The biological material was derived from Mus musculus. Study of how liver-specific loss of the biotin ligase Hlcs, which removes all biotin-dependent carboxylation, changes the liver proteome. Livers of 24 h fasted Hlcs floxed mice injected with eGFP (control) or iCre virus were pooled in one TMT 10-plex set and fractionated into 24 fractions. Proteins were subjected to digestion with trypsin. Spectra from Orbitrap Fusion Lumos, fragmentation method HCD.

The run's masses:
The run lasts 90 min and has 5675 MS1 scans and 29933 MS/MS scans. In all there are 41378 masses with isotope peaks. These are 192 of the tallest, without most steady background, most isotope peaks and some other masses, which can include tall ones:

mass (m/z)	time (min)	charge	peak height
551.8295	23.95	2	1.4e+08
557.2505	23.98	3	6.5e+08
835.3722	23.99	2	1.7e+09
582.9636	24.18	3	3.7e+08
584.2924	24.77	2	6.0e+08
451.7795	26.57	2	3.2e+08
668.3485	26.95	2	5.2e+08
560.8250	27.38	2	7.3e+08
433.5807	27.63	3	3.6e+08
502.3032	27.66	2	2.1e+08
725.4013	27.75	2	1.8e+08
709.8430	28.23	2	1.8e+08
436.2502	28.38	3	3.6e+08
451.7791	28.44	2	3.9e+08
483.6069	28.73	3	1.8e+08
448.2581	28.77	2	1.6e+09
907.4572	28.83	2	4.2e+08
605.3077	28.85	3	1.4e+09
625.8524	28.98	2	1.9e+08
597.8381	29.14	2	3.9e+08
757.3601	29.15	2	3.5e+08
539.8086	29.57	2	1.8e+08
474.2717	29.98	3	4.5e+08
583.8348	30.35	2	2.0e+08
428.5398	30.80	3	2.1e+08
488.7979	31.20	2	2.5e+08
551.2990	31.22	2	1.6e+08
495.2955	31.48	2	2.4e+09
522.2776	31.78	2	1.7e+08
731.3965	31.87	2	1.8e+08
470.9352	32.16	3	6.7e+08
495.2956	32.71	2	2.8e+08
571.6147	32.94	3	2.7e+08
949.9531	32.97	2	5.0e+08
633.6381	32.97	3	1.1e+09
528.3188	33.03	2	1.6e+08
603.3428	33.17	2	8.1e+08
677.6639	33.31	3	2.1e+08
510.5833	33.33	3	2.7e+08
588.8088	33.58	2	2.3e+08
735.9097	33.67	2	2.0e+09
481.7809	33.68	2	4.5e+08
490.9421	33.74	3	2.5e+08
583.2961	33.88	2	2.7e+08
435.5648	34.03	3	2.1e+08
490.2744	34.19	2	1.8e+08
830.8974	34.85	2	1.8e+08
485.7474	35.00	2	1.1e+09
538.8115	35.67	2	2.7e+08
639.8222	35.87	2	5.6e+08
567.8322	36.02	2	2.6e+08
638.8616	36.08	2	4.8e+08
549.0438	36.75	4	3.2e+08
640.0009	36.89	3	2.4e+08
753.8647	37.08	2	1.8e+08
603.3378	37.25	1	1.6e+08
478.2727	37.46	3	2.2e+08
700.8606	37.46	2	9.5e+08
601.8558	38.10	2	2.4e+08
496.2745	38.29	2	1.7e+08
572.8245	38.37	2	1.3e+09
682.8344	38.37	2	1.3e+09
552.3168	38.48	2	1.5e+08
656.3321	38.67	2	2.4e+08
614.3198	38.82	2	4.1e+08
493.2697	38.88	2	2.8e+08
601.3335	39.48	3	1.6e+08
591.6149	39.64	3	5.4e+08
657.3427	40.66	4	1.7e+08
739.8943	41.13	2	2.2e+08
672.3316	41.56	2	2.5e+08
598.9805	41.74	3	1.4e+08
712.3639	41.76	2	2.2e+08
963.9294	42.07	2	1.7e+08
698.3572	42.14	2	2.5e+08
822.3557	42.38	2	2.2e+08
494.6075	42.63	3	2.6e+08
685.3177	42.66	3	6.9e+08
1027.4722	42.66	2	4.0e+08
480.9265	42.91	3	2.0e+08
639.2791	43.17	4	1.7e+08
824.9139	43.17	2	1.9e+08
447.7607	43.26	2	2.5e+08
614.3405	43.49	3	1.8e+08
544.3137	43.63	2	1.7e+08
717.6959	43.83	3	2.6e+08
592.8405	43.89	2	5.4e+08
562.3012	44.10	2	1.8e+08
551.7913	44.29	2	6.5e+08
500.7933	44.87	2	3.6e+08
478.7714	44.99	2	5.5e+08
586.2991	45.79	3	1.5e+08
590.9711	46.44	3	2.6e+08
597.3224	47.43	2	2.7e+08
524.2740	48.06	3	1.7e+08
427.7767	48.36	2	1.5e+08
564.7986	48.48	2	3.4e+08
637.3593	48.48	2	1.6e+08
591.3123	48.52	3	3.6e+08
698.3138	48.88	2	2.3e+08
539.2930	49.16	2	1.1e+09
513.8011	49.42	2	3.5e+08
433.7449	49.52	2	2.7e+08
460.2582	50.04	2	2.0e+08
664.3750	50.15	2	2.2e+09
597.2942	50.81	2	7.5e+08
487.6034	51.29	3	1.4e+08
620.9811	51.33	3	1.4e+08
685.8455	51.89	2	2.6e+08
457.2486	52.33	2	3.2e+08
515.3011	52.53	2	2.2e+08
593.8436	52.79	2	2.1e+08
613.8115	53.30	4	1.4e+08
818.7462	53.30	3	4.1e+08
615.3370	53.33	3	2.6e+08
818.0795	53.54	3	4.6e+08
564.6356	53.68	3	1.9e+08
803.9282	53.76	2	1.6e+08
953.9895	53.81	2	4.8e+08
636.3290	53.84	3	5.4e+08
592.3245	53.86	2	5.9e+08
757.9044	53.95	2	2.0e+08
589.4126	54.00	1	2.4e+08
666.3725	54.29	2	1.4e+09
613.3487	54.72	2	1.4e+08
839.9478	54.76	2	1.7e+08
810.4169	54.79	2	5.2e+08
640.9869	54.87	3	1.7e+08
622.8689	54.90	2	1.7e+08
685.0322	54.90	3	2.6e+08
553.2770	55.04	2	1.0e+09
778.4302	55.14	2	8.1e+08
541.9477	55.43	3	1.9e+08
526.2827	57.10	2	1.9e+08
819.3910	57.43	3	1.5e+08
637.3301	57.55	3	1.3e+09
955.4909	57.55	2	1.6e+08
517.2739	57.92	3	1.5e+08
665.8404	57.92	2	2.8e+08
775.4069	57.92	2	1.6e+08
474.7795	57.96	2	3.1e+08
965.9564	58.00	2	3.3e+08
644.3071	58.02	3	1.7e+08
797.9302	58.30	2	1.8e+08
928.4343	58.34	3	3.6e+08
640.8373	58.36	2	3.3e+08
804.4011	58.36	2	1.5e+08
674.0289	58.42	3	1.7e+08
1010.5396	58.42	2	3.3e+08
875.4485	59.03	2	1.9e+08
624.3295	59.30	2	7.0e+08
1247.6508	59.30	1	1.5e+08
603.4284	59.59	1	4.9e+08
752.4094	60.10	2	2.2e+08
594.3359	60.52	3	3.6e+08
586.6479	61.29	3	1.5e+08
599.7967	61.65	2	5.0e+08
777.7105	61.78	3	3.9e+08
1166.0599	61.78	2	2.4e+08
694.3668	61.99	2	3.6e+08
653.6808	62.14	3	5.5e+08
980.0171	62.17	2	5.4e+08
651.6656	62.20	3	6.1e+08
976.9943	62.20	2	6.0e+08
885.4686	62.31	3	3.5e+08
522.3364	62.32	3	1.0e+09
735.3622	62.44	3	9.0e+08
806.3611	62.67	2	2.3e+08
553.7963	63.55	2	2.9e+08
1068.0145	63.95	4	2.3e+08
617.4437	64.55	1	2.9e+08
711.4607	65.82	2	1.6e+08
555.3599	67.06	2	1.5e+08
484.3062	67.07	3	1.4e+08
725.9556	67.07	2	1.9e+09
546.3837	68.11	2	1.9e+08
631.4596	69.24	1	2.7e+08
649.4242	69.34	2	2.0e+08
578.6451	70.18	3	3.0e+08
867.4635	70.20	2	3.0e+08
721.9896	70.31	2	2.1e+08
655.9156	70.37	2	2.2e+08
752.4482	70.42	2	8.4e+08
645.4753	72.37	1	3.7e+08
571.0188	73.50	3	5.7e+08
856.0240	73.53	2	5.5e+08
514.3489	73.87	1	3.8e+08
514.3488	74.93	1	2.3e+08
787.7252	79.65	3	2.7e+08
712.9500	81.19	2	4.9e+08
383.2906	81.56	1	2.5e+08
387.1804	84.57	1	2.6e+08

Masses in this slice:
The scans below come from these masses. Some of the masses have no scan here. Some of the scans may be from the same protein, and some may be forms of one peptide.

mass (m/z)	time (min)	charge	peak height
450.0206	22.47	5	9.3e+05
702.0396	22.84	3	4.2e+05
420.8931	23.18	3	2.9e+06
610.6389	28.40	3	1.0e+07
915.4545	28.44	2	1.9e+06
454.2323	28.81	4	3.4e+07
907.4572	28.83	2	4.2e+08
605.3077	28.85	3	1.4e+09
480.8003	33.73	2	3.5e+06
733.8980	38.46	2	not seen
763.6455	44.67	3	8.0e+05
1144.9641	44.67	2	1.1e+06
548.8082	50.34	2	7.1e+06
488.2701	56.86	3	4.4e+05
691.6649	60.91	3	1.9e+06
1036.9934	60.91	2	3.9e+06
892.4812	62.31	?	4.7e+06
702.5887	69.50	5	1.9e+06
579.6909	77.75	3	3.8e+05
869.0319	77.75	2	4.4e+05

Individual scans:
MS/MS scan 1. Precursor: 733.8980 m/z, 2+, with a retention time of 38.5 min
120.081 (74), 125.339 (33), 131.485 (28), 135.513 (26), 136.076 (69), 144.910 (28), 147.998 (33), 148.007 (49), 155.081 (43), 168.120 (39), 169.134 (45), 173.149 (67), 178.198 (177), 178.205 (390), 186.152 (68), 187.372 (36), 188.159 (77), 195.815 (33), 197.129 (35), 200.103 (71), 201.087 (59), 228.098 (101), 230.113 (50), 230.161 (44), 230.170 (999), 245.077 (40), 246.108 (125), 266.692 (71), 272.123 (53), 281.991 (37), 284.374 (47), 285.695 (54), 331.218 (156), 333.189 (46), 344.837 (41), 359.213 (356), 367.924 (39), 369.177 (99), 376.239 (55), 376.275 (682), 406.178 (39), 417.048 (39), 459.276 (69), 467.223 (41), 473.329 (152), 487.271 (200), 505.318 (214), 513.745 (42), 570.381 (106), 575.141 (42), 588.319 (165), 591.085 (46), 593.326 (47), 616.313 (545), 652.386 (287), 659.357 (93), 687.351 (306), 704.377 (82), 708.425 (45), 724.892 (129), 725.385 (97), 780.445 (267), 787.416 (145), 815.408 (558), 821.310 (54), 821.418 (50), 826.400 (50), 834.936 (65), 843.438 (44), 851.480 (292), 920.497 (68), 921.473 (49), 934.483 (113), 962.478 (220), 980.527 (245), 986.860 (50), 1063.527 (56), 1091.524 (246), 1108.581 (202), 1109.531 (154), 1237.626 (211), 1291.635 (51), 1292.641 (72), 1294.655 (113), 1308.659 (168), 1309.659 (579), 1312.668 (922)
Peptide call: (+229.16)-EQEAQFEK(+229.16) (confidence 99%)
Protein: Catenin delta-1 (Ctnnd1, P30999)
Fragment ions: F immonium (120.081), int(AQ) (200.103), int(EA) (201.087), cleaved tag (230.170), a1 (331.218), b1 (359.213), y1 (376.275), a2 (459.276), b2 (487.271), y2 (505.318), a3 (588.319), b3 (616.313), y3 (652.386), a4 (659.357), b4 (687.351), precursor-H2O++ (724.892), precursor-NH3++ (725.385), y4 (780.445), a5 (787.416), b5 (815.408), y5 (851.480), a6 (934.483), b6 (962.478), y6 (980.527), a7 (1063.527), b7 (1091.524), y7 (1108.581)

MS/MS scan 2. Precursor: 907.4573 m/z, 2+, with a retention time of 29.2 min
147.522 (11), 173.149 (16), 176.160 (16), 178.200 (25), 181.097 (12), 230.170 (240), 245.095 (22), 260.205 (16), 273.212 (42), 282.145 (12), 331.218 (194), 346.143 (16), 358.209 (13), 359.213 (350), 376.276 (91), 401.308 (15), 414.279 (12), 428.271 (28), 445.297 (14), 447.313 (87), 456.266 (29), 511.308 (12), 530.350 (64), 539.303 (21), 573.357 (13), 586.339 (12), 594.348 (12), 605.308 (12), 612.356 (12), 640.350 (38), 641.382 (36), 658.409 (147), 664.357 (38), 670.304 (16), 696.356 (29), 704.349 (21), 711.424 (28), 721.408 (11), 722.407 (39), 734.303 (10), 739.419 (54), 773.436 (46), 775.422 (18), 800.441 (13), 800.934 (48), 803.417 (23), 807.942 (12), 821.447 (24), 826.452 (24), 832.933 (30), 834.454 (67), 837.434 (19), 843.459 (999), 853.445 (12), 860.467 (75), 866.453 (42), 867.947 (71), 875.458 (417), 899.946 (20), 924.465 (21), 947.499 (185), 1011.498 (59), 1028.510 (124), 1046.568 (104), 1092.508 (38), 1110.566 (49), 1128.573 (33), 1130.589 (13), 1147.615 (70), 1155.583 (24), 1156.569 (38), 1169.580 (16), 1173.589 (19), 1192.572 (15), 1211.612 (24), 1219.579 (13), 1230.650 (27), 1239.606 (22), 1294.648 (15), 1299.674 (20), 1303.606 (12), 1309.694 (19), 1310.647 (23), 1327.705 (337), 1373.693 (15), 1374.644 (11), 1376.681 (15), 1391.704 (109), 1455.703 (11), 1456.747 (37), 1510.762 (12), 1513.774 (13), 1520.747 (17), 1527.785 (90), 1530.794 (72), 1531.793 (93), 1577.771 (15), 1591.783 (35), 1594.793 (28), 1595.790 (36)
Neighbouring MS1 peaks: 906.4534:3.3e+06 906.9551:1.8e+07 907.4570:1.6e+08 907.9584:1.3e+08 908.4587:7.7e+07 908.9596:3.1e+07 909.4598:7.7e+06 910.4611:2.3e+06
Peptide call: (+229.16)-EPM(+15.99)TVSSDQM(+15.99)AK(+229.16) (confidence 99%)
Protein: Carbonic anhydrase 3 (Ca3, P16015)
Fragment ions: cleaved tag (230.170), a1 (331.218), b1 (359.213), y1 (376.276), a2 (428.271), y2 (447.313), b2 (456.266), y3-CH4SO (530.350), b3-CH4SO (539.303), y3 (594.348), b4-CH4SO (640.350), y4-CH4SO (658.409), b4 (704.349), y4 (722.407), b5-CH4SO (739.419), y5-CH4SO (773.436), a5 (775.422), b5 (803.417), b6-CH4SO (826.452), y5 (837.434), y6-CH4SO (860.467), precursor-CH4SO++ (875.458), y6 (924.465), y7-CH4SO (947.499), y7 (1011.498), b8-CH4SO (1028.510), y8-CH4SO (1046.568), b8 (1092.508), y8 (1110.566), y9-CH4SO (1147.615), b9-CH4SO (1156.569), y9 (1211.612), y10-CH4SO (1294.648), b10-CH4SO (1303.606), b11-CH4SO (1374.644), y11-CH4SO (1391.704), y11 (1455.703)

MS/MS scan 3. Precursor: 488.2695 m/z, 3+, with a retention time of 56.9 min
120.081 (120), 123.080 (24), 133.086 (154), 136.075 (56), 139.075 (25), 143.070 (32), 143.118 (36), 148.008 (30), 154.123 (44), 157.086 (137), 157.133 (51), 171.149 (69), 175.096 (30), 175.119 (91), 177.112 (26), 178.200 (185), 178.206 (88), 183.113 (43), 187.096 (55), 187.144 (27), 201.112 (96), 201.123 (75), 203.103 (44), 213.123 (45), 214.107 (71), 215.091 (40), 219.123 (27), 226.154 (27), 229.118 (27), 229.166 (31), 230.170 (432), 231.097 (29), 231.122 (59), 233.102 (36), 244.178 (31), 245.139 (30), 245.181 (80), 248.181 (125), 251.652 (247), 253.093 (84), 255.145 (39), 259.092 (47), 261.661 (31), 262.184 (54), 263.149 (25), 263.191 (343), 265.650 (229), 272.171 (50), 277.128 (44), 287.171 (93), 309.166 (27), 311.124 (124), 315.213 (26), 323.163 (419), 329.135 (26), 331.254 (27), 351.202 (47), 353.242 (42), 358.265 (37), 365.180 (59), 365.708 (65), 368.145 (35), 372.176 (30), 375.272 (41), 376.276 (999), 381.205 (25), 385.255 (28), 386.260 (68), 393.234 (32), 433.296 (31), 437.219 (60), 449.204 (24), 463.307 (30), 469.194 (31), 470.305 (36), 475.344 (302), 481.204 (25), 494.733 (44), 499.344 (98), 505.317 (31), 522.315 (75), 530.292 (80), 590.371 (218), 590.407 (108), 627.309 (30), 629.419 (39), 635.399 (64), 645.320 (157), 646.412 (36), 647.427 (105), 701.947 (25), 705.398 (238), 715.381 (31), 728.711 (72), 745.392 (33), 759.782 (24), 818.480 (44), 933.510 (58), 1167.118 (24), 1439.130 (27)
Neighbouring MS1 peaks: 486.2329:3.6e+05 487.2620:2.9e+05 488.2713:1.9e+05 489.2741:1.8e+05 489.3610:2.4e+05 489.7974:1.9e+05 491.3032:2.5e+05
Peptide call: (+229.16)-FH(+15.99)DIDDVK(+229.16) (confidence 55%)
Protein: Inorganic pyrophosphatase 2, mitochondrial (Ppa2, Q91VM9), if the peptide is right
Fragment ions: F immonium (120.081), cleaved tag (230.170), b2++ (265.650), b3++ (323.163), y1-H2O (358.265), y1 (376.276), b5++ (437.219), y2 (475.344), b6++ (494.733), b2 (530.292), y3 (590.371), b3-H2O (627.309), b3 (645.320), y4 (705.398), y5 (818.480), y6 (933.510)

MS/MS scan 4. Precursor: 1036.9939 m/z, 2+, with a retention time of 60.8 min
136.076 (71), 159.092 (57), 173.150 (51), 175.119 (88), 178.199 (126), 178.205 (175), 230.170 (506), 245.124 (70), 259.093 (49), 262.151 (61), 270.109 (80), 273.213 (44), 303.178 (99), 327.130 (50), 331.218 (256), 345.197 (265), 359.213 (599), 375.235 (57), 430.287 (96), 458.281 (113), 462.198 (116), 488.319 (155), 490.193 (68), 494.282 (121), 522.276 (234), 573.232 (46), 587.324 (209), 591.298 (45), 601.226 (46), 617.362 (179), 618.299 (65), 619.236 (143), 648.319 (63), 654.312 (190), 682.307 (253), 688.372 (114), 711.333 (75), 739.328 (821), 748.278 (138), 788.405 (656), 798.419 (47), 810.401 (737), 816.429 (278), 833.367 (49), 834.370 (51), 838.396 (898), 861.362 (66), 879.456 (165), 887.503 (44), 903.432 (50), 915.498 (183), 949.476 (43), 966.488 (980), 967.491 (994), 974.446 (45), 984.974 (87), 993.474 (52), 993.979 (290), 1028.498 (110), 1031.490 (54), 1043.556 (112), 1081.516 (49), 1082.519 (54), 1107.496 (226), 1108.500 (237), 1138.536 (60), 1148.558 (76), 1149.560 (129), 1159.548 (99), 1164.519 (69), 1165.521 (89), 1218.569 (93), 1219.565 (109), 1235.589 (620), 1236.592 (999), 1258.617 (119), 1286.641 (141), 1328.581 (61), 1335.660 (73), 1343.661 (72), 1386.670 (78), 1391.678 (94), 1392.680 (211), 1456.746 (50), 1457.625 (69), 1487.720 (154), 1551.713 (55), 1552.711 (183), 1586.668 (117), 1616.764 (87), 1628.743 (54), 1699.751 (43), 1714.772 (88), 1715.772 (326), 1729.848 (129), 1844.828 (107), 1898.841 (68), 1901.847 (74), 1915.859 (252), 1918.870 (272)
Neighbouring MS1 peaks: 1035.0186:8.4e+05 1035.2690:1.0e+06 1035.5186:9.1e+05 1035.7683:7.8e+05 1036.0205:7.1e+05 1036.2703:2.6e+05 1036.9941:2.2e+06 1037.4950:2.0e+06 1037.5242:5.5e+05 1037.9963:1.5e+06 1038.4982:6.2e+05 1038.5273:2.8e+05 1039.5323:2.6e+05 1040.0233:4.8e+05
Peptide call: (+229.16)-EYC(+57.02)GVPGDGYEELIRS (confidence 99%)
Protein: Protein AMBP (Ambp, Q07456)
Fragment ions: Y immonium (136.076), cleaved tag (230.170), y2-NH3 (245.124), y2 (262.151), int(PGD) (270.109), int(PGDG) (327.130), a1 (331.218), b1 (359.213), y3 (375.235), y4 (488.319), int(PGDGY) (490.193), a2 (494.282), b2 (522.276), y5 (617.362), y11++ (618.299), int(PGDGYE) (619.236), a3 (654.312), b3 (682.307), a4 (711.333), b4 (739.328), a5 (810.401), b5 (838.396), y8 (966.488), y8 isotope (967.491), y9 (1081.516), y9 isotope (1082.519), b8 (1107.496), b8 isotope (1108.500), y10 (1138.536), b9 (1164.519), b9 isotope (1165.521), y11-NH3 (1218.569), y11-NH3 isotope (1219.565), y11 (1235.589), y13 (1391.678), y14 (1551.713), y15 (1714.772)
Further peaks fit a co-eluting peptide: (+229.16)-DIETQVQQDGLWEAGR, 2+, precursor 1037.52. Ions: y1 (175.119), y3 (303.178), b2 (458.281), b3 (587.324), b4 (688.372), y7 (788.405), b5 (816.429), y8 (903.432), b6 (915.498), y9 (1031.490), b7 (1043.556), y10 (1159.548), y11 (1258.617), b9 (1286.641), b10 (1343.661), y12 (1386.670), b11 (1456.746), y13 (1487.720), y14 (1616.764), y15 (1729.848)

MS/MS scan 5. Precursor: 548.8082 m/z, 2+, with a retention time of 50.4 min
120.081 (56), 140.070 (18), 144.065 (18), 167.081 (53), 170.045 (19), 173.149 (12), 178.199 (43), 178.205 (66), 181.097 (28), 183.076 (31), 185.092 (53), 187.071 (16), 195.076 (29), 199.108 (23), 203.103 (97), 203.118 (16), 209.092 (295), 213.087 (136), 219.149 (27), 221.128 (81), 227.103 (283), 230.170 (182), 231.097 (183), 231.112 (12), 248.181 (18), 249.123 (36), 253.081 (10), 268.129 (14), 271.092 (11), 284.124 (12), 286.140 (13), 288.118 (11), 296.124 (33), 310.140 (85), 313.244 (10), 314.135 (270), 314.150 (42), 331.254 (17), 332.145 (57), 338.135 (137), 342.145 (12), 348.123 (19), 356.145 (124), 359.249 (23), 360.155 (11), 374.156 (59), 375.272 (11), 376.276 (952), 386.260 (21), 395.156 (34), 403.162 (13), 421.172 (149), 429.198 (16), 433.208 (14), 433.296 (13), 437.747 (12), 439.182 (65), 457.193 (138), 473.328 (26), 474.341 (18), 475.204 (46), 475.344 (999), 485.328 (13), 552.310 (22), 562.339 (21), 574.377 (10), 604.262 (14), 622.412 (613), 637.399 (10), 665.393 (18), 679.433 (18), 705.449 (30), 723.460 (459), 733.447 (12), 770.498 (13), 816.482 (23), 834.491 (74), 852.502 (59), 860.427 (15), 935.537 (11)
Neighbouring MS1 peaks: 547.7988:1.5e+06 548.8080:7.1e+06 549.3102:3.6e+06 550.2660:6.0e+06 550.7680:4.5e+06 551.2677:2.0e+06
Peptide call: (+42.01)-TTETFVK(+229.16) (confidence 99%)
Protein: SOSS complex subunit B1 (Nabp2, Q8R2Y9)
Fragment ions: F immonium (120.081), b1 (144.065), int(TE-CO) (203.103), int(TE-H2O) (213.087), int(TF-CO) (221.128), b2-H2O (227.103), cleaved tag (230.170), int(TE) (231.097), int(TF-H2O) (231.112), int(TF) (249.123), int(TET-H2O) (314.135), int(TET) (332.145), b3-H2O (356.145), y1-NH3 (359.249), b3 (374.156), y1 (376.276), b4-H2O (457.193), b4 (475.204), y2 (475.344), b5-H2O (604.262), y3 (622.412), y4-H2O (705.449), y4 (723.460), y5-H2O (834.491), y5 (852.502), y6-H2O (935.537)

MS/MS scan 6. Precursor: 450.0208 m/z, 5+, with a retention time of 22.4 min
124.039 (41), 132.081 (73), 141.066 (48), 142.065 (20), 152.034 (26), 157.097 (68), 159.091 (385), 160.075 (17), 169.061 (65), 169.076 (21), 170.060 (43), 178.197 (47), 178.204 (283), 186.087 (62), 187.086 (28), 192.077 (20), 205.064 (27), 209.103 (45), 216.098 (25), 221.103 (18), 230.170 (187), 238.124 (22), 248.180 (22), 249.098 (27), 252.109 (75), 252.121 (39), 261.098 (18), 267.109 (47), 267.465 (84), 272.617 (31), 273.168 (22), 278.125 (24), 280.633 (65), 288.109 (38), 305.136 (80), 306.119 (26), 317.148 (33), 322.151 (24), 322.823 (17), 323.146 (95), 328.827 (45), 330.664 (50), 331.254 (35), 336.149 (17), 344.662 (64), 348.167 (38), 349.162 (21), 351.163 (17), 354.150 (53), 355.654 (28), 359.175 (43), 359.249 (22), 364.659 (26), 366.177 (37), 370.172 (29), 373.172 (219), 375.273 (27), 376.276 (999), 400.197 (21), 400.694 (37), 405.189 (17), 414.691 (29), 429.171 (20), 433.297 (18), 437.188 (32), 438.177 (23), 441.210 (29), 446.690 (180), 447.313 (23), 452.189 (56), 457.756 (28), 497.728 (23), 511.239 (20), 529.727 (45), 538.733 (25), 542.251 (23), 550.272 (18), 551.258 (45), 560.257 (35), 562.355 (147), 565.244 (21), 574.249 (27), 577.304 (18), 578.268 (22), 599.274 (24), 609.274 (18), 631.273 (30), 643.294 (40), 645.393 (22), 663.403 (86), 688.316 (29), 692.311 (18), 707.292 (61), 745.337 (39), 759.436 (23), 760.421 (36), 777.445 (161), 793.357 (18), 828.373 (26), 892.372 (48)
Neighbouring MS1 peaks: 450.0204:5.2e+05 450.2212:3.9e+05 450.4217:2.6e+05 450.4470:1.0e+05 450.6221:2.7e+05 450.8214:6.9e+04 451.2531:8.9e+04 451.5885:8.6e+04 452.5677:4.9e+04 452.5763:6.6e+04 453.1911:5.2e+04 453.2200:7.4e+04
Peptide call: GQHEVHGM(+15.99)PSANAHNTWK(+229.16) (confidence 99%)
Protein: Stromal cell-derived factor 2-like protein 1 (Sdf2l1, Q9ESP1)
Fragment ions: W immonium (159.091), b2-NH3 (169.061), b2 (186.087), int(GM(+15.99)) (205.064), int(AH) (209.103), int(NT) (216.098), cleaved tag (230.170), int(HE-H2O) (249.098), int(HN) (252.109), int(HE) (267.109), y2-NH3++ (273.168), b3-H2O (305.136), b3-NH3 (306.119), b3 (323.146), b6-NH3++ (336.149), b6++ (344.662), int(HEV-H2O) (348.167), y1-NH3 (359.249), b7-NH3++ (364.659), int(HEV) (366.177), int(PSAN) (370.172), b7++ (373.172), y1 (376.276), int(NAHN) (437.188), b8-NH3++ (438.177), int(PSANA) (441.210), b8++ (446.690), b4 (452.189), y5++ (457.756), b10-H2O++ (529.727), b10++ (538.733), b5 (551.258), y2 (562.355), b11-H2O++ (565.244), b11++ (574.249), y8-NH3++ (577.304), int(PSANAH) (578.268), b12++ (631.273), y3-H2O (645.393), y3 (663.403), b6 (688.316), b7 (745.337), y4-H2O (759.436), y4-NH3 (760.421), y4 (777.445), b8-CH4SO (828.373), b8 (892.372)

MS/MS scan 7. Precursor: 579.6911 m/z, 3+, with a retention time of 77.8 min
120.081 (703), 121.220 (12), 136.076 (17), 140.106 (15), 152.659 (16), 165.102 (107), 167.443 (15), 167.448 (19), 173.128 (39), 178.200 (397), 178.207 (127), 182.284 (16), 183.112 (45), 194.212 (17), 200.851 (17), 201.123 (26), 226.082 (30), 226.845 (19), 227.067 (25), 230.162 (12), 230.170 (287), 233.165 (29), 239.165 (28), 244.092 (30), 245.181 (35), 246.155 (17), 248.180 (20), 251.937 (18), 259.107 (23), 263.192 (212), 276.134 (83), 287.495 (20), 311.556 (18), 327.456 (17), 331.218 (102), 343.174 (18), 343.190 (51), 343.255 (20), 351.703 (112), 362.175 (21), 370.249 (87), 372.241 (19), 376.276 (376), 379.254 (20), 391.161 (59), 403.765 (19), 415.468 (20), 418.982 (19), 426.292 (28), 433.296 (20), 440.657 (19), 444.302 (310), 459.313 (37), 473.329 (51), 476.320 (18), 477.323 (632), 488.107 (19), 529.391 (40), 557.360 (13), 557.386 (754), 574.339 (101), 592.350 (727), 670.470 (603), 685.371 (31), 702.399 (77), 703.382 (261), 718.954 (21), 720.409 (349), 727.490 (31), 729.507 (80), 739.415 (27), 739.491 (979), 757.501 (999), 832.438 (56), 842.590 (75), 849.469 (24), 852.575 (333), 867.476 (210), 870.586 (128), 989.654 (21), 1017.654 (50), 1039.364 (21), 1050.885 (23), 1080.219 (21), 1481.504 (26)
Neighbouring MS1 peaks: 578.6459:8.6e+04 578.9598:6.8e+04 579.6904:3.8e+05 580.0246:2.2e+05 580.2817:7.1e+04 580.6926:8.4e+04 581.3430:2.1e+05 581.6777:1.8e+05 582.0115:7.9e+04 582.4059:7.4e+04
Peptide call: (+229.16)-TLLLSIFQDTK(+229.16) (confidence 99%)
Protein: ERO1-like protein beta (Ero1b, Q8R2E9)
Fragment ions: F immonium (120.081), int(LS-CO) (173.128), int(LS-H2O) (183.112), int(LS) (201.123), y2-H2O++ (230.162), cleaved tag (230.170), y2++ (239.165), int(QD) (244.092), int(FQ) (276.134), b1 (331.218), y4-H2O++ (351.703), y1 (376.276), int(FQD) (391.161), b2-H2O (426.292), b2 (444.302), y2-H2O (459.313), y2 (477.323), a3 (529.391), b3 (557.386), y3-H2O (574.339), y3 (592.350), b4 (670.470), y4-H2O (702.399), y4-NH3 (703.382), y4 (720.409), a5 (729.507), b5-H2O (739.491), b5 (757.501), a6 (842.590), y5-H2O (849.469), b6-H2O (852.575), y5 (867.476), b6 (870.586), a7 (989.654), b7 (1017.654)

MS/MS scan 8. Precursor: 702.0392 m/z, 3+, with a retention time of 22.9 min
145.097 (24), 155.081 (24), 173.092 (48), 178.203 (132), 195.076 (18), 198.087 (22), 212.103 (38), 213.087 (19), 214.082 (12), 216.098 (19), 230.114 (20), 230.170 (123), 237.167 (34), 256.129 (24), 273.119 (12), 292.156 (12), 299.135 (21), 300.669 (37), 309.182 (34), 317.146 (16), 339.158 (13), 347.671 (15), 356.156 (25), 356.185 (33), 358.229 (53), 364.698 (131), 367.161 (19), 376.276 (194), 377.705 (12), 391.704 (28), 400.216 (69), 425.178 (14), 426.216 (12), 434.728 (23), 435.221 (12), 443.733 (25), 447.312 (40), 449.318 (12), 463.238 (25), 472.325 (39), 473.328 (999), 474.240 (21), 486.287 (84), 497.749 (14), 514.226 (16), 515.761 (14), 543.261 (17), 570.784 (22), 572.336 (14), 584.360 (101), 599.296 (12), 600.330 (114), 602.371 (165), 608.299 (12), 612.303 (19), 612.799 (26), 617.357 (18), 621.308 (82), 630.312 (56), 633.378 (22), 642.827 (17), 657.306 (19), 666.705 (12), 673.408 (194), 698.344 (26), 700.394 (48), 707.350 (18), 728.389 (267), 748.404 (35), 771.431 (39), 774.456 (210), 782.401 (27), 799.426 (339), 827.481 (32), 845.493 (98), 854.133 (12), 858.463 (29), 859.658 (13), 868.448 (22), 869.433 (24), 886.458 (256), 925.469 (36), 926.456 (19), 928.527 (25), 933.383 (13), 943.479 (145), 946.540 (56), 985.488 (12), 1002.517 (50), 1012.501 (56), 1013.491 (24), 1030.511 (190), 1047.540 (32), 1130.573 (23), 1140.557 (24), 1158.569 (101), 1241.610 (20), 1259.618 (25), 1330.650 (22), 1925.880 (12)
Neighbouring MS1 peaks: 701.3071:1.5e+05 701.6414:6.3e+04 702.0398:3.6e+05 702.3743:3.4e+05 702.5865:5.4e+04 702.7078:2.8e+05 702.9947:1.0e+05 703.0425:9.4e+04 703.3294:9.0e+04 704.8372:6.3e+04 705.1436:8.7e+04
Peptide call: (+229.16)-QQNQASGSQTATAEPK(+229.16) (confidence 99%)
Protein: ABC-type glutathione-S-conjugate transporter (Abcc3, Q59DK8)
Fragment ions: int(TA-CO) (145.097), int(TA-H2O) (155.081), int(TA) (173.092), int(SQ-H2O) (198.087), int(QT-H2O) (212.103), int(SQ) (216.098), int(QT) (230.114), cleaved tag (230.170), y2++ (237.167), int(GSQ) (273.119), int(SQT-H2O) (299.135), int(SQT) (317.146), b1 (358.229), y1 (376.276), y2 (473.328), b2 (486.287), a3 (572.336), y3-H2O (584.360), b3 (600.330), y3 (602.371), y4 (673.408), a4 (700.394), b4 (728.389), a5 (771.431), y5 (774.456), b5-NH3 (782.401), b5 (799.426), y6-H2O (827.481), y6 (845.493), a6 (858.463), b6-H2O (868.448), b6-NH3 (869.433), b6 (886.458), b7-H2O (925.469), b7-NH3 (926.456), y7-H2O (928.527), b7 (943.479), y7 (946.540), a8 (1002.517), b8-H2O (1012.501), b8-NH3 (1013.491), b8 (1030.511), a9 (1130.573), b9-H2O (1140.557), b9 (1158.569), b10-H2O (1241.610), b10 (1259.618), b11 (1330.650)

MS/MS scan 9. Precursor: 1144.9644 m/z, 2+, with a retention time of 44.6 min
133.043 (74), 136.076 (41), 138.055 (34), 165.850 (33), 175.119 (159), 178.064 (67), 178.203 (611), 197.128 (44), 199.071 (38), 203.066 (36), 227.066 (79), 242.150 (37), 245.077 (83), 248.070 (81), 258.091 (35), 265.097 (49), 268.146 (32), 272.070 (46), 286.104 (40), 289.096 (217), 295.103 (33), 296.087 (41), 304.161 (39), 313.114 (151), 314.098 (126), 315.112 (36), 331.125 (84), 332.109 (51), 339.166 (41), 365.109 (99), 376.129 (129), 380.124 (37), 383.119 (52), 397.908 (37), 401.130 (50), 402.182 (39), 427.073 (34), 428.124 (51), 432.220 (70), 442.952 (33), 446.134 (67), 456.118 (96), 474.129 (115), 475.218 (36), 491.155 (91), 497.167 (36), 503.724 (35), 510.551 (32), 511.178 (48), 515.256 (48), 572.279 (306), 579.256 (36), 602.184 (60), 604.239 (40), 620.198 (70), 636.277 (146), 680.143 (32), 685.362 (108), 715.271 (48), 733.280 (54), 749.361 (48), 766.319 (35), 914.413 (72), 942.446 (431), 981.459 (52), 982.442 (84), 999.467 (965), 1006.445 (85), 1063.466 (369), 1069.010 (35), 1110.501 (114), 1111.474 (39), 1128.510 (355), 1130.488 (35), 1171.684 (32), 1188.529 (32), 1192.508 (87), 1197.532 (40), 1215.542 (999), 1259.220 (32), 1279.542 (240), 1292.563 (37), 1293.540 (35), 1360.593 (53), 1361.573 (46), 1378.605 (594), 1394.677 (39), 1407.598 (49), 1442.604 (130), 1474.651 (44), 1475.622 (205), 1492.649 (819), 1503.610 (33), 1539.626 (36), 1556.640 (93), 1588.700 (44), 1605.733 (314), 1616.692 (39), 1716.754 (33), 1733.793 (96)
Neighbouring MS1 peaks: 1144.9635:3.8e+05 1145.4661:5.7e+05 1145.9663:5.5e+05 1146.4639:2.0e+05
Peptide call: EDSC(+57.02)QLNYSEGPC(+57.02)LGM(+15.99)QER (confidence 99%)
Protein: Protein AMBP (Ambp, Q07456)
Fragment ions: C(cam) immonium (133.043), Y immonium (136.076), y1 (175.119), b2-H2O (227.066), b2 (245.077), y2 (304.161), b3-H2O (314.098), b3 (332.109), y3 (432.220), b4-H2O (474.129), y4-CH4SO (515.256), y5-CH4SO (572.279), y4 (579.256), b5-H2O (602.184), b5 (620.198), y5 (636.277), y6-CH4SO (685.362), b6-H2O (715.271), b6 (733.280), y6 (749.361), y8-CH4SO (942.446), y9-CH4SO (999.467), y8 (1006.445), y9 (1063.466), y10-CH4SO (1128.510), y10 (1192.508), y11-CH4SO (1215.542), y11 (1279.542), y12-CH4SO (1378.605), y12 (1442.604), y13-CH4SO (1492.649), y13-NH3 (1539.626), y13 (1556.640), y14-CH4SO (1605.733), y15-CH4SO (1733.793)

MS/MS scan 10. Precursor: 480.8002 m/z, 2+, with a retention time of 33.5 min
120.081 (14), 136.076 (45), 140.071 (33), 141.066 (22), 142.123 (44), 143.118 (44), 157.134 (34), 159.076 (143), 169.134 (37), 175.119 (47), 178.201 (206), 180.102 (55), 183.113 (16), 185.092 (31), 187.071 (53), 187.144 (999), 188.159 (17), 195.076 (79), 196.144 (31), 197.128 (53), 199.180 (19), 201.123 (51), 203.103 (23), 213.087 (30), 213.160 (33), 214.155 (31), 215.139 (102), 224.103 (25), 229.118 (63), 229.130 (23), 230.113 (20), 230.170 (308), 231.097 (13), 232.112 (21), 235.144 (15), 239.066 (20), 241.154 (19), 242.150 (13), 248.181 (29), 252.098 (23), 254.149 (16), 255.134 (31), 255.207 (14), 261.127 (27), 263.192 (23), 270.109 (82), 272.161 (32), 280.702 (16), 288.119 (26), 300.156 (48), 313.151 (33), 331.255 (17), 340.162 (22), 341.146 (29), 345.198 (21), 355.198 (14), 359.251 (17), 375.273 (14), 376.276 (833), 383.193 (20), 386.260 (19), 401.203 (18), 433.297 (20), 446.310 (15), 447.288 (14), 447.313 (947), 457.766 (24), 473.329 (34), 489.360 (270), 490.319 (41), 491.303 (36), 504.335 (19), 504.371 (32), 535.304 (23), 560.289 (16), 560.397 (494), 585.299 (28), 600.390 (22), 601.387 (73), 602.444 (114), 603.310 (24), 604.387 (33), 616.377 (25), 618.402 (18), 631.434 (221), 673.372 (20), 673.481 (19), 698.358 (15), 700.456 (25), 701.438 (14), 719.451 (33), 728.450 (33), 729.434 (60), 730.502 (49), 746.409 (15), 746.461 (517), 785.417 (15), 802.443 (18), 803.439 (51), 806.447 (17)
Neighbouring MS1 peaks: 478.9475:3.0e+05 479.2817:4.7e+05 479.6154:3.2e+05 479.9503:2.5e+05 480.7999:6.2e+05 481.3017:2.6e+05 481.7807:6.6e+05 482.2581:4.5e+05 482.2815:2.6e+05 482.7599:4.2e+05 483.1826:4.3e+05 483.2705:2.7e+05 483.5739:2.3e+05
Peptide call: ETGALIK(+229.16) (confidence 95%)
Protein: ABC-type glutathione-S-conjugate transporter (Abcc3, Q59DK8)
Fragment ions: a2 (203.103), b2-H2O (213.087), cleaved tag (230.170), b2 (231.097), b3-H2O (270.109), b3 (288.119), b4-H2O (341.146), y1-NH3 (359.251), y1 (376.276), y2 (489.360), y3 (602.444), y4 (673.481), y5 (730.502)

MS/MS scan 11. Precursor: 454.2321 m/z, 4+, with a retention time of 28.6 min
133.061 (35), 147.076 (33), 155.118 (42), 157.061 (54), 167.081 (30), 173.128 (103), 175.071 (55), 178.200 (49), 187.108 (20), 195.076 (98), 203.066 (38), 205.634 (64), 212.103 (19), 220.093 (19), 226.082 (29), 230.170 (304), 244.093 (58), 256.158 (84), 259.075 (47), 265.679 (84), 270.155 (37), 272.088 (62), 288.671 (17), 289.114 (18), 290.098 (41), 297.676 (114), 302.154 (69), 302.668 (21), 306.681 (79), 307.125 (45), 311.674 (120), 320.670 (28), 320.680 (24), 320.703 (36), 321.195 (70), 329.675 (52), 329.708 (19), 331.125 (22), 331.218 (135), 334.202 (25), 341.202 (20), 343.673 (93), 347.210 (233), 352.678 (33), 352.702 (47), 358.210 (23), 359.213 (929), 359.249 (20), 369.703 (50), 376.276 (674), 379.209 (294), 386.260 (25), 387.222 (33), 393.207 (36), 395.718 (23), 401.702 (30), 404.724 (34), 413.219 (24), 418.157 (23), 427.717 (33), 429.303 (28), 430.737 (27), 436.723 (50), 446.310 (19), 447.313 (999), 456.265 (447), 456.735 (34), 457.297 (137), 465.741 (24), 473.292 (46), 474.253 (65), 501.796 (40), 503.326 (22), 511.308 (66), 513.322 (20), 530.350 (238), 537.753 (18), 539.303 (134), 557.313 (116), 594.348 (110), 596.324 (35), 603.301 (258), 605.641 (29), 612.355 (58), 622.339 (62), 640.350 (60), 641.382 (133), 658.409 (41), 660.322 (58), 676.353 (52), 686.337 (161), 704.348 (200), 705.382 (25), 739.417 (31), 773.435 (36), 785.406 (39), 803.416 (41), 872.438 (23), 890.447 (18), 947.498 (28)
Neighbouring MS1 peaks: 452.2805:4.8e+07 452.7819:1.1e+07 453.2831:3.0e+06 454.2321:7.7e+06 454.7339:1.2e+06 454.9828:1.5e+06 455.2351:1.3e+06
The same neutral mass as scan 2, at another charge. Recurring here: scan 2's b1, b2, b4, b5, y1, y2 and y3.
Peptide call: (+229.16)-EPM(+15.99)TVSSDQM(+15.99)AK(+229.16) (confidence 99%)
Protein: Carbonic anhydrase 3 (Ca3, P16015)
Fragment ions: int(SS-CO) (147.076), int(SS-H2O) (157.061), int(SS) (175.071), int(VS) (187.108), int(SD) (203.066), cleaved tag (230.170), int(DQ) (244.093), y3-CH4SO++ (265.679), int(SSD-H2O) (272.088), int(SSD) (290.098), y3++ (297.676), int(SDQ) (331.125), a1 (331.218), b1 (359.213), y1-NH3 (359.249), y1 (376.276), int(SSDQ) (418.157), y2-H2O (429.303), y2 (447.313), b2 (456.265), y3-CH4SO (530.350), b3-CH4SO (539.303), y3 (594.348), b3 (603.301), b4-CH4SO (640.350), y4-CH4SO (658.409), a4 (676.353), b4-H2O (686.337), b4 (704.348), y4-NH3 (705.382), b5-CH4SO (739.417), y5-CH4SO (773.435), b5-H2O (785.406), b5 (803.416), b6-H2O (872.438), b6 (890.447), y7-CH4SO (947.498)

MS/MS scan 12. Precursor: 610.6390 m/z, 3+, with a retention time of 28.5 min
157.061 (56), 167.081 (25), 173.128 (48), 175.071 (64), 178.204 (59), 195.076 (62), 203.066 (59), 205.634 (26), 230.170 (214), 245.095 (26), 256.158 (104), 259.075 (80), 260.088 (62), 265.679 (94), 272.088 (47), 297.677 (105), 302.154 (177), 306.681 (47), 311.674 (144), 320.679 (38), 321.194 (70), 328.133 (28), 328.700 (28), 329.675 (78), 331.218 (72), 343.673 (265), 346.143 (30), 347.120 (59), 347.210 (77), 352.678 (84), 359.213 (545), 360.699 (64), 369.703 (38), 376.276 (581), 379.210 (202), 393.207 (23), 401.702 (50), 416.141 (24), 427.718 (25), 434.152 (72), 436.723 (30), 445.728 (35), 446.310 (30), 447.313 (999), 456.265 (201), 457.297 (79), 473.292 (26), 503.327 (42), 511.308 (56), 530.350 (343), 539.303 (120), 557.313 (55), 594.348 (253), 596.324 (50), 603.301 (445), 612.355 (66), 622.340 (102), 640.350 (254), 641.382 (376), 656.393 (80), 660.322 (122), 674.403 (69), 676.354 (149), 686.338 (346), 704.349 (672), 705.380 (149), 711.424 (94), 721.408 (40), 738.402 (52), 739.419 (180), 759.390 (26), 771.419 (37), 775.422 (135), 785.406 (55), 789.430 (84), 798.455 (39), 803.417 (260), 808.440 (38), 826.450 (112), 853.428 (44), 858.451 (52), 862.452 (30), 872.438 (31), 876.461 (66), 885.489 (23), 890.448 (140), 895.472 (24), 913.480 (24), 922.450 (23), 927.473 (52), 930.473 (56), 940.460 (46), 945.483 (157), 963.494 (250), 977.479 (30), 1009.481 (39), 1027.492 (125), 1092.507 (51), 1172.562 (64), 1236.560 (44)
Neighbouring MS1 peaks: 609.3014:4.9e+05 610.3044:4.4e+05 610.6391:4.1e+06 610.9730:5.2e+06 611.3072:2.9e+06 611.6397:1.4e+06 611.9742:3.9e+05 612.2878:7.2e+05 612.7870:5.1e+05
Against scan 2, this peptide measures about 16.00 Da heavier. Shared peaks include that scan's b1, b2, b4, b5, b8, y1 and y2. Shifted by that mass: scan 2's y4 to 738.402, y5 to 853.428, y6 to 940.460, y7 to 1027.492.
Peptide call: (+229.16)-EPM(+15.99)TVSSDQM(+31.99)AK(+229.16) (confidence 90%)
Protein: Carbonic anhydrase 3 (Ca3, P16015)
Fragment ions: int(SS-H2O) (157.061), int(SS) (175.071), int(SD) (203.066), cleaved tag (230.170), int(PM(+15.99)) (245.095), int(PM(+15.99)T-H2O) (328.133), a1 (331.218), int(PM(+15.99)T) (346.143), b1 (359.213), y4++ (369.703), y1 (376.276), y2 (447.313), b2 (456.265), b3-CH4SO (539.303), b3 (603.301), b4-CH4SO (640.350), a4 (676.354), b4-H2O (686.338), b4 (704.349), y4 (738.402), b5-CH4SO (739.419), a5 (775.422), b5-H2O (785.406), b5 (803.417), b6-CH4SO (826.450), y5 (853.428), a6 (862.452), b6-H2O (872.438), b6 (890.448), b7-CH4SO (913.480), y6-H2O (922.450), y6 (940.460), b7 (977.479), y7-H2O (1009.481), y7 (1027.492), b8 (1092.507)

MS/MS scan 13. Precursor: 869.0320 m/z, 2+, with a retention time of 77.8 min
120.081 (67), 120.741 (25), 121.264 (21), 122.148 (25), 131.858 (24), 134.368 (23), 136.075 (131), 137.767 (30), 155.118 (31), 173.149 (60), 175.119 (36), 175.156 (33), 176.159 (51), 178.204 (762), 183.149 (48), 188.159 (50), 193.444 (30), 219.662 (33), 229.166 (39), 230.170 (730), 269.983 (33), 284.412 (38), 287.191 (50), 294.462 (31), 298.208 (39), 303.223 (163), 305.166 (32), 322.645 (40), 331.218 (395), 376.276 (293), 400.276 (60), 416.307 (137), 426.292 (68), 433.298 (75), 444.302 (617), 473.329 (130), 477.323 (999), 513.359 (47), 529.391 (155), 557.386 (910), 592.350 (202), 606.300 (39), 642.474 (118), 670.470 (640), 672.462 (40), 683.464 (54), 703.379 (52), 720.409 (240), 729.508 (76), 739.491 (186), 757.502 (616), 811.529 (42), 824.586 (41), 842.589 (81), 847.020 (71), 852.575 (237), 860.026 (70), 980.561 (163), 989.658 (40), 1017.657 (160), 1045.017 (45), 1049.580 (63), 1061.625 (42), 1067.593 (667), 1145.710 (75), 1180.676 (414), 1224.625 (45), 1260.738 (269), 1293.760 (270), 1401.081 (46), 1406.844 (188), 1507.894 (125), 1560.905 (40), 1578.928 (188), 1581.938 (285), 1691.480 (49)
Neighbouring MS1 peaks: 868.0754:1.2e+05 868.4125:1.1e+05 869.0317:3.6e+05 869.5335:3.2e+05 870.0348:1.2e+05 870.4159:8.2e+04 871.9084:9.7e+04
The same neutral mass as scan 7, in a different charge state and at about the same time. Recurring here: scan 7's b3, b4, b5, b7, y1, y2, y3 and y4.
Peptide call: (+229.16)-TLLLSIFQDTK(+229.16) (confidence 99%)
Protein: ERO1-like protein beta (Ero1b, Q8R2E9)
Fragment ions: F immonium (120.081), cleaved tag (230.170), a1 (303.223), b1 (331.218), y1 (376.276), a2 (416.307), b2-H2O (426.292), b2 (444.302), y2 (477.323), a3 (529.391), b3 (557.386), y3 (592.350), a4 (642.474), b4 (670.470), y4-NH3 (703.379), y4 (720.409), a5 (729.508), b5-H2O (739.491), b5 (757.502), b6-H2O (852.575), precursor-H2O++ (860.026), y6 (980.561), a7 (989.658), b7 (1017.657), y7-H2O (1049.580), y7 (1067.593), b8 (1145.710), y8 (1180.676), b9 (1260.738), y9 (1293.760), y10 (1406.844)

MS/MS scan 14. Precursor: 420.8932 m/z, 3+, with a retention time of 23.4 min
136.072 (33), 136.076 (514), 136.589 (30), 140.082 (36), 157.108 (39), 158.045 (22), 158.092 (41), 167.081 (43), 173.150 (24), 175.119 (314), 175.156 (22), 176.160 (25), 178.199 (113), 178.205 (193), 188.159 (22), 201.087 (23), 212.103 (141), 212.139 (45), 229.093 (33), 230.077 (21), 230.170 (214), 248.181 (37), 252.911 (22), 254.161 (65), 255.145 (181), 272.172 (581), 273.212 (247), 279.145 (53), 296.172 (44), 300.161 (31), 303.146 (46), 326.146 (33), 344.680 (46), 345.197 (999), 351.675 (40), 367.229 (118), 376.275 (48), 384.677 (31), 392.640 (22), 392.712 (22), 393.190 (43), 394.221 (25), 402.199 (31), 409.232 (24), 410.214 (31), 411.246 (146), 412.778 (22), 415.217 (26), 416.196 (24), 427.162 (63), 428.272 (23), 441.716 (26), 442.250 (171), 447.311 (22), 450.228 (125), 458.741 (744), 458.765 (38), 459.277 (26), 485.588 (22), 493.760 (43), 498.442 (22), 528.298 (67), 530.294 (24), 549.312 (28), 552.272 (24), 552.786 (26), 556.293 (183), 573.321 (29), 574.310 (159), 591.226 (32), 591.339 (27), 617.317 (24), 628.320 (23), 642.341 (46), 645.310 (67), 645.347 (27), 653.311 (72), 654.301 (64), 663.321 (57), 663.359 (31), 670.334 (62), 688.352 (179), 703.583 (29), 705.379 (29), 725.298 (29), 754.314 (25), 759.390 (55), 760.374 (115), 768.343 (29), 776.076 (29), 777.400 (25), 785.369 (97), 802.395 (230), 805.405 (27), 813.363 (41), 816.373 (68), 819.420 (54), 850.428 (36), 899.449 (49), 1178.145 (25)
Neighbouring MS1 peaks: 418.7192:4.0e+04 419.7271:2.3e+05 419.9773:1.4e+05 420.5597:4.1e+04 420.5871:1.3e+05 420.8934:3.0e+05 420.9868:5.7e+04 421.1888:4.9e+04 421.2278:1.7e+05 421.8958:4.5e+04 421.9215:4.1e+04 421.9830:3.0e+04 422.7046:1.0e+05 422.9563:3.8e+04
Peptide call: (+229.16)-DPNNYRPR (confidence 99%)
Protein: ATP-binding cassette sub-family E member 1 (Abce1, P61222)
Fragment ions: Y immonium (136.076), y2++ (136.589), y1-H2O (157.108), y1-NH3 (158.092), y1 (175.119), int(PN) (212.103), int(NN) (229.093), cleaved tag (230.170), y2-H2O (254.161), y2-NH3 (255.145), y2 (272.172), y4++ (296.172), int(PNN) (326.146), y5-NH3++ (344.680), b1 (345.197), y6++ (410.214), y3-NH3 (411.246), precursor-NH3+++ (415.217), y3 (428.272), b2 (442.250), y7-NH3++ (450.228), y7++ (458.741), a3 (528.298), b3 (556.293), y4-H2O (573.321), y4-NH3 (574.310), y4 (591.339), a4 (642.341), int(PNNYR) (645.310), b4-NH3 (653.311), b4 (670.334), y5-NH3 (688.352), y5 (705.379), y6-NH3 (802.395), b5-NH3 (816.373), y6 (819.420), y7-NH3 (899.449)

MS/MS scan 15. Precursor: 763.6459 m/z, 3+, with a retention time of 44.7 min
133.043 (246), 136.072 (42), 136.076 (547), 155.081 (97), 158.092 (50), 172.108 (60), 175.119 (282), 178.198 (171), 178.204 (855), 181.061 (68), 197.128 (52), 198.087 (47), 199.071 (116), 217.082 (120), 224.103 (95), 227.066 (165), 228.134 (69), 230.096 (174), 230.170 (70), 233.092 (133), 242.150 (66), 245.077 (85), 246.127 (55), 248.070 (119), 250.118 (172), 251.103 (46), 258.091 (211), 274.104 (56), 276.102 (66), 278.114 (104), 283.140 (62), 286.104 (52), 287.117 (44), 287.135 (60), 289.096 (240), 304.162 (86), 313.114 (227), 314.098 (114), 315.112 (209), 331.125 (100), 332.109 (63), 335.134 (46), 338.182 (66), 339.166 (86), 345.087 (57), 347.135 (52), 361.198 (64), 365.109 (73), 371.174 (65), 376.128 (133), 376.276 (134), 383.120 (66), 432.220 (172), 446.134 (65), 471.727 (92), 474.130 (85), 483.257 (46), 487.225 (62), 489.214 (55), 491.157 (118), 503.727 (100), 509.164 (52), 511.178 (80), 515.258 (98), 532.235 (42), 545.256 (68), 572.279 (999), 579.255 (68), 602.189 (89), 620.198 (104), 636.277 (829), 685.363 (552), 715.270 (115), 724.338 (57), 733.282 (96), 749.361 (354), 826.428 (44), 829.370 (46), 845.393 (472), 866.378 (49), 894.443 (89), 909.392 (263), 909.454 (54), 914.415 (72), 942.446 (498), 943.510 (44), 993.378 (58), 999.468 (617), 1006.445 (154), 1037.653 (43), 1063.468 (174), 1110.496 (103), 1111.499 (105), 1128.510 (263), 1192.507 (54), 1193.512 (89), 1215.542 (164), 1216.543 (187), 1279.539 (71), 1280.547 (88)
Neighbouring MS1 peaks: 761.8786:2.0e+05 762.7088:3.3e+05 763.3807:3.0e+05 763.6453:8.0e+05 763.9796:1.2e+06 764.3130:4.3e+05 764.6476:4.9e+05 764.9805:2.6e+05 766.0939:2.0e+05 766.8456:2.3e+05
The same neutral mass as scan 9, at another charge and at about the same time. Recurring here: that scan's y3, y4, y5, y6, y8, y9, y10 and y11.
Peptide call: EDSC(+57.02)QLNYSEGPC(+57.02)LGM(+15.99)QER (confidence 99%)
Protein: Protein AMBP (Ambp, Q07456)
Fragment ions: C(cam) immonium (133.043), Y immonium (136.076), y1-NH3 (158.092), y1 (175.119), a2 (217.082), b2-H2O (227.066), b2 (245.077), int(SEG) (274.104), y2-NH3 (287.135), y2 (304.162), b3-H2O (314.098), int(GPC(+57.02)) (315.112), b3 (332.109), int(PC(+57.02)L) (371.174), int(SC(+57.02)Q) (376.128), y3 (432.220), y8-CH4SO++ (471.727), b4-H2O (474.130), int(SC(+57.02)QL) (489.214), int(DSC(+57.02)Q) (491.157), y8++ (503.727), y4-CH4SO (515.258), y9++ (532.235), y5-CH4SO (572.279), y4 (579.255), b5-H2O (602.189), b5 (620.198), y5 (636.277), y6-CH4SO (685.363), b6-H2O (715.270), b6 (733.282), y6 (749.361), y7-CH4SO (845.393), y7 (909.392), y8-CH4SO (942.446), y9-CH4SO (999.468), y8 (1006.445), y9 (1063.468), y10-CH4SO (1128.510), y10 (1192.507), y11-CH4SO (1215.542), y11-CH4SO isotope (1216.543), y11 (1279.539), y11 isotope (1280.547)

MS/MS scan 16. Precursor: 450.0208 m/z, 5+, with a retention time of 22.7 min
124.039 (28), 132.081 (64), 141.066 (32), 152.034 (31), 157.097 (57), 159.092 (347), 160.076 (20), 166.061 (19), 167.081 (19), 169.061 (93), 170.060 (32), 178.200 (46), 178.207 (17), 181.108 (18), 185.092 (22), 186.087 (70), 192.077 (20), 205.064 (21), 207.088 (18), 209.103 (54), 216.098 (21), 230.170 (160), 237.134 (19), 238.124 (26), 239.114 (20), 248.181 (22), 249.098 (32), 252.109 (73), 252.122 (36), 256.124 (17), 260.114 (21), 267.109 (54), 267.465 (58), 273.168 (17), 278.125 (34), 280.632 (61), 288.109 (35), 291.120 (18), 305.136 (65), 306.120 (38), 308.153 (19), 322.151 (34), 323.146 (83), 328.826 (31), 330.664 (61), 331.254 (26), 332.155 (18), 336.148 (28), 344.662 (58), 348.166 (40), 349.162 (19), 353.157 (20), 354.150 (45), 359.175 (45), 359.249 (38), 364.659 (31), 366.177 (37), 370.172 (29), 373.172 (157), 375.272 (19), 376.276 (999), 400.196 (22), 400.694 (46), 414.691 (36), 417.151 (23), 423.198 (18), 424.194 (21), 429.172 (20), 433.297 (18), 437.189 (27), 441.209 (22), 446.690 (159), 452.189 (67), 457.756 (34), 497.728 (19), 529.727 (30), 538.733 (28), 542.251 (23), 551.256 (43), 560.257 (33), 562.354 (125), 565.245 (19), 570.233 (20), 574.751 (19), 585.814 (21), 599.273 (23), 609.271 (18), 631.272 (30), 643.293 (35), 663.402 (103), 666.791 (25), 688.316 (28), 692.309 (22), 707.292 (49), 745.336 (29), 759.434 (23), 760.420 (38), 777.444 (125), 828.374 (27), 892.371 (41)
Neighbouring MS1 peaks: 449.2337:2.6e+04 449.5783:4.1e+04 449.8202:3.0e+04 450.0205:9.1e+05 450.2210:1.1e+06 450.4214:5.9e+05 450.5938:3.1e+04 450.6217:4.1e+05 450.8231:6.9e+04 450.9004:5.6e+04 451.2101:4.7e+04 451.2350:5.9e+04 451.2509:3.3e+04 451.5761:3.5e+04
The same precursor as scan 6 and at about the same time. Recurring here: that scan's b8++, b10++, b12++, y1, y2, y3, y4 and y5++.
Peptide call: GQHEVHGM(+15.99)PSANAHNTWK(+229.16) (confidence 99%)
Protein: Stromal cell-derived factor 2-like protein 1 (Sdf2l1, Q9ESP1)
Fragment ions: int(PS-CO) (157.097), W immonium (159.092), int(PS-H2O) (167.081), b2-NH3 (169.061), int(AH-CO) (181.108), int(PS) (185.092), b2 (186.087), int(GM(+15.99)) (205.064), int(AH) (209.103), int(NT) (216.098), cleaved tag (230.170), int(VH) (237.134), int(HE-CO) (239.114), int(HE-H2O) (249.098), int(HN) (252.109), int(HE) (267.109), y2-NH3++ (273.168), b3-H2O (305.136), b3-NH3 (306.120), b3 (323.146), b6-NH3++ (336.148), b6++ (344.662), int(HEV-H2O) (348.166), int(HNT) (353.157), y1-NH3 (359.249), b7-NH3++ (364.659), int(HEV) (366.177), int(PSAN) (370.172), b7++ (373.172), y1 (376.276), int(EVHG) (423.198), a4 (424.194), int(NAHN) (437.189), int(PSANA) (441.209), b8++ (446.690), b4 (452.189), y5++ (457.756), b10-H2O++ (529.727), b10++ (538.733), b5 (551.256), y2 (562.354), b11-H2O++ (565.245), y8++ (585.814), b12++ (631.272), y3 (663.402), b13++ (666.791), b6 (688.316), b7 (745.336), y4-H2O (759.434), y4-NH3 (760.420), y4 (777.444), b8-CH4SO (828.374), b8 (892.371)

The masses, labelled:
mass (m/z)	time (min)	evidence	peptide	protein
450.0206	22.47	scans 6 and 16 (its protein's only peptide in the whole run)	GQHEVHGM(+15.99)PSANAHNTWK(+229.16)	Sdf2l1 (rests on one peptide)
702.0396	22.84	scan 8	(+229.16)-QQNQASGSQTATAEPK(+229.16)	Abcc3
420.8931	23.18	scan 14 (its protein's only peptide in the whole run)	(+229.16)-DPNNYRPR	Abce1 (rests on one peptide)
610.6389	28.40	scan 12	(+229.16)-EPM(+15.99)TVSSDQM(+31.99)AK(+229.16)	Ca3
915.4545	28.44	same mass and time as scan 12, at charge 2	(+229.16)-EPM(+15.99)TVSSDQM(+31.99)AK(+229.16)	Ca3
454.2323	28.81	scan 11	(+229.16)-EPM(+15.99)TVSSDQM(+15.99)AK(+229.16)	Ca3
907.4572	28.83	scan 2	(+229.16)-EPM(+15.99)TVSSDQM(+15.99)AK(+229.16)	Ca3
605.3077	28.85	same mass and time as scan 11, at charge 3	(+229.16)-EPM(+15.99)TVSSDQM(+15.99)AK(+229.16)	Ca3
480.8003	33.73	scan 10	ETGALIK(+229.16)	Abcc3
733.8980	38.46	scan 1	(+229.16)-EQEAQFEK(+229.16)	Ctnnd1
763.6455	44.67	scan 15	EDSC(+57.02)QLNYSEGPC(+57.02)LGM(+15.99)QER	Ambp
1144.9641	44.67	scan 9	EDSC(+57.02)QLNYSEGPC(+57.02)LGM(+15.99)QER	Ambp
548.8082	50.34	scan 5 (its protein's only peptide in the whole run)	(+42.01)-TTETFVK(+229.16)	Nabp2 (rests on one peptide)
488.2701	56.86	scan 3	(+229.16)-FH(+15.99)DIDDVK(+229.16) (uncertain)	Ppa2, if the peptide is right
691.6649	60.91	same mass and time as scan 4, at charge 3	(+229.16)-EYC(+57.02)GVPGDGYEELIRS	Ambp
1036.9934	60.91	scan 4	(+229.16)-EYC(+57.02)GVPGDGYEELIRS	Ambp
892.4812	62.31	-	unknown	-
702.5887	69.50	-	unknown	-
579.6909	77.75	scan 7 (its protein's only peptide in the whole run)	(+229.16)-TLLLSIFQDTK(+229.16)	Ero1b (rests on one peptide)
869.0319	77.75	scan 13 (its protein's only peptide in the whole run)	(+229.16)-TLLLSIFQDTK(+229.16)	Ero1b (rests on one peptide)

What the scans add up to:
- Scans 4, 9 and 15: 2 peptides of Protein AMBP (Ambp, Q07456). These scans cover residues 227-245 and 334-349 of its 349 residues.
- Scans 8 and 10: 2 peptides of ABC-type glutathione-S-conjugate transporter (Abcc3, Q59DK8). These scans cover residues 263-278 and 935-941 of its 959 residues.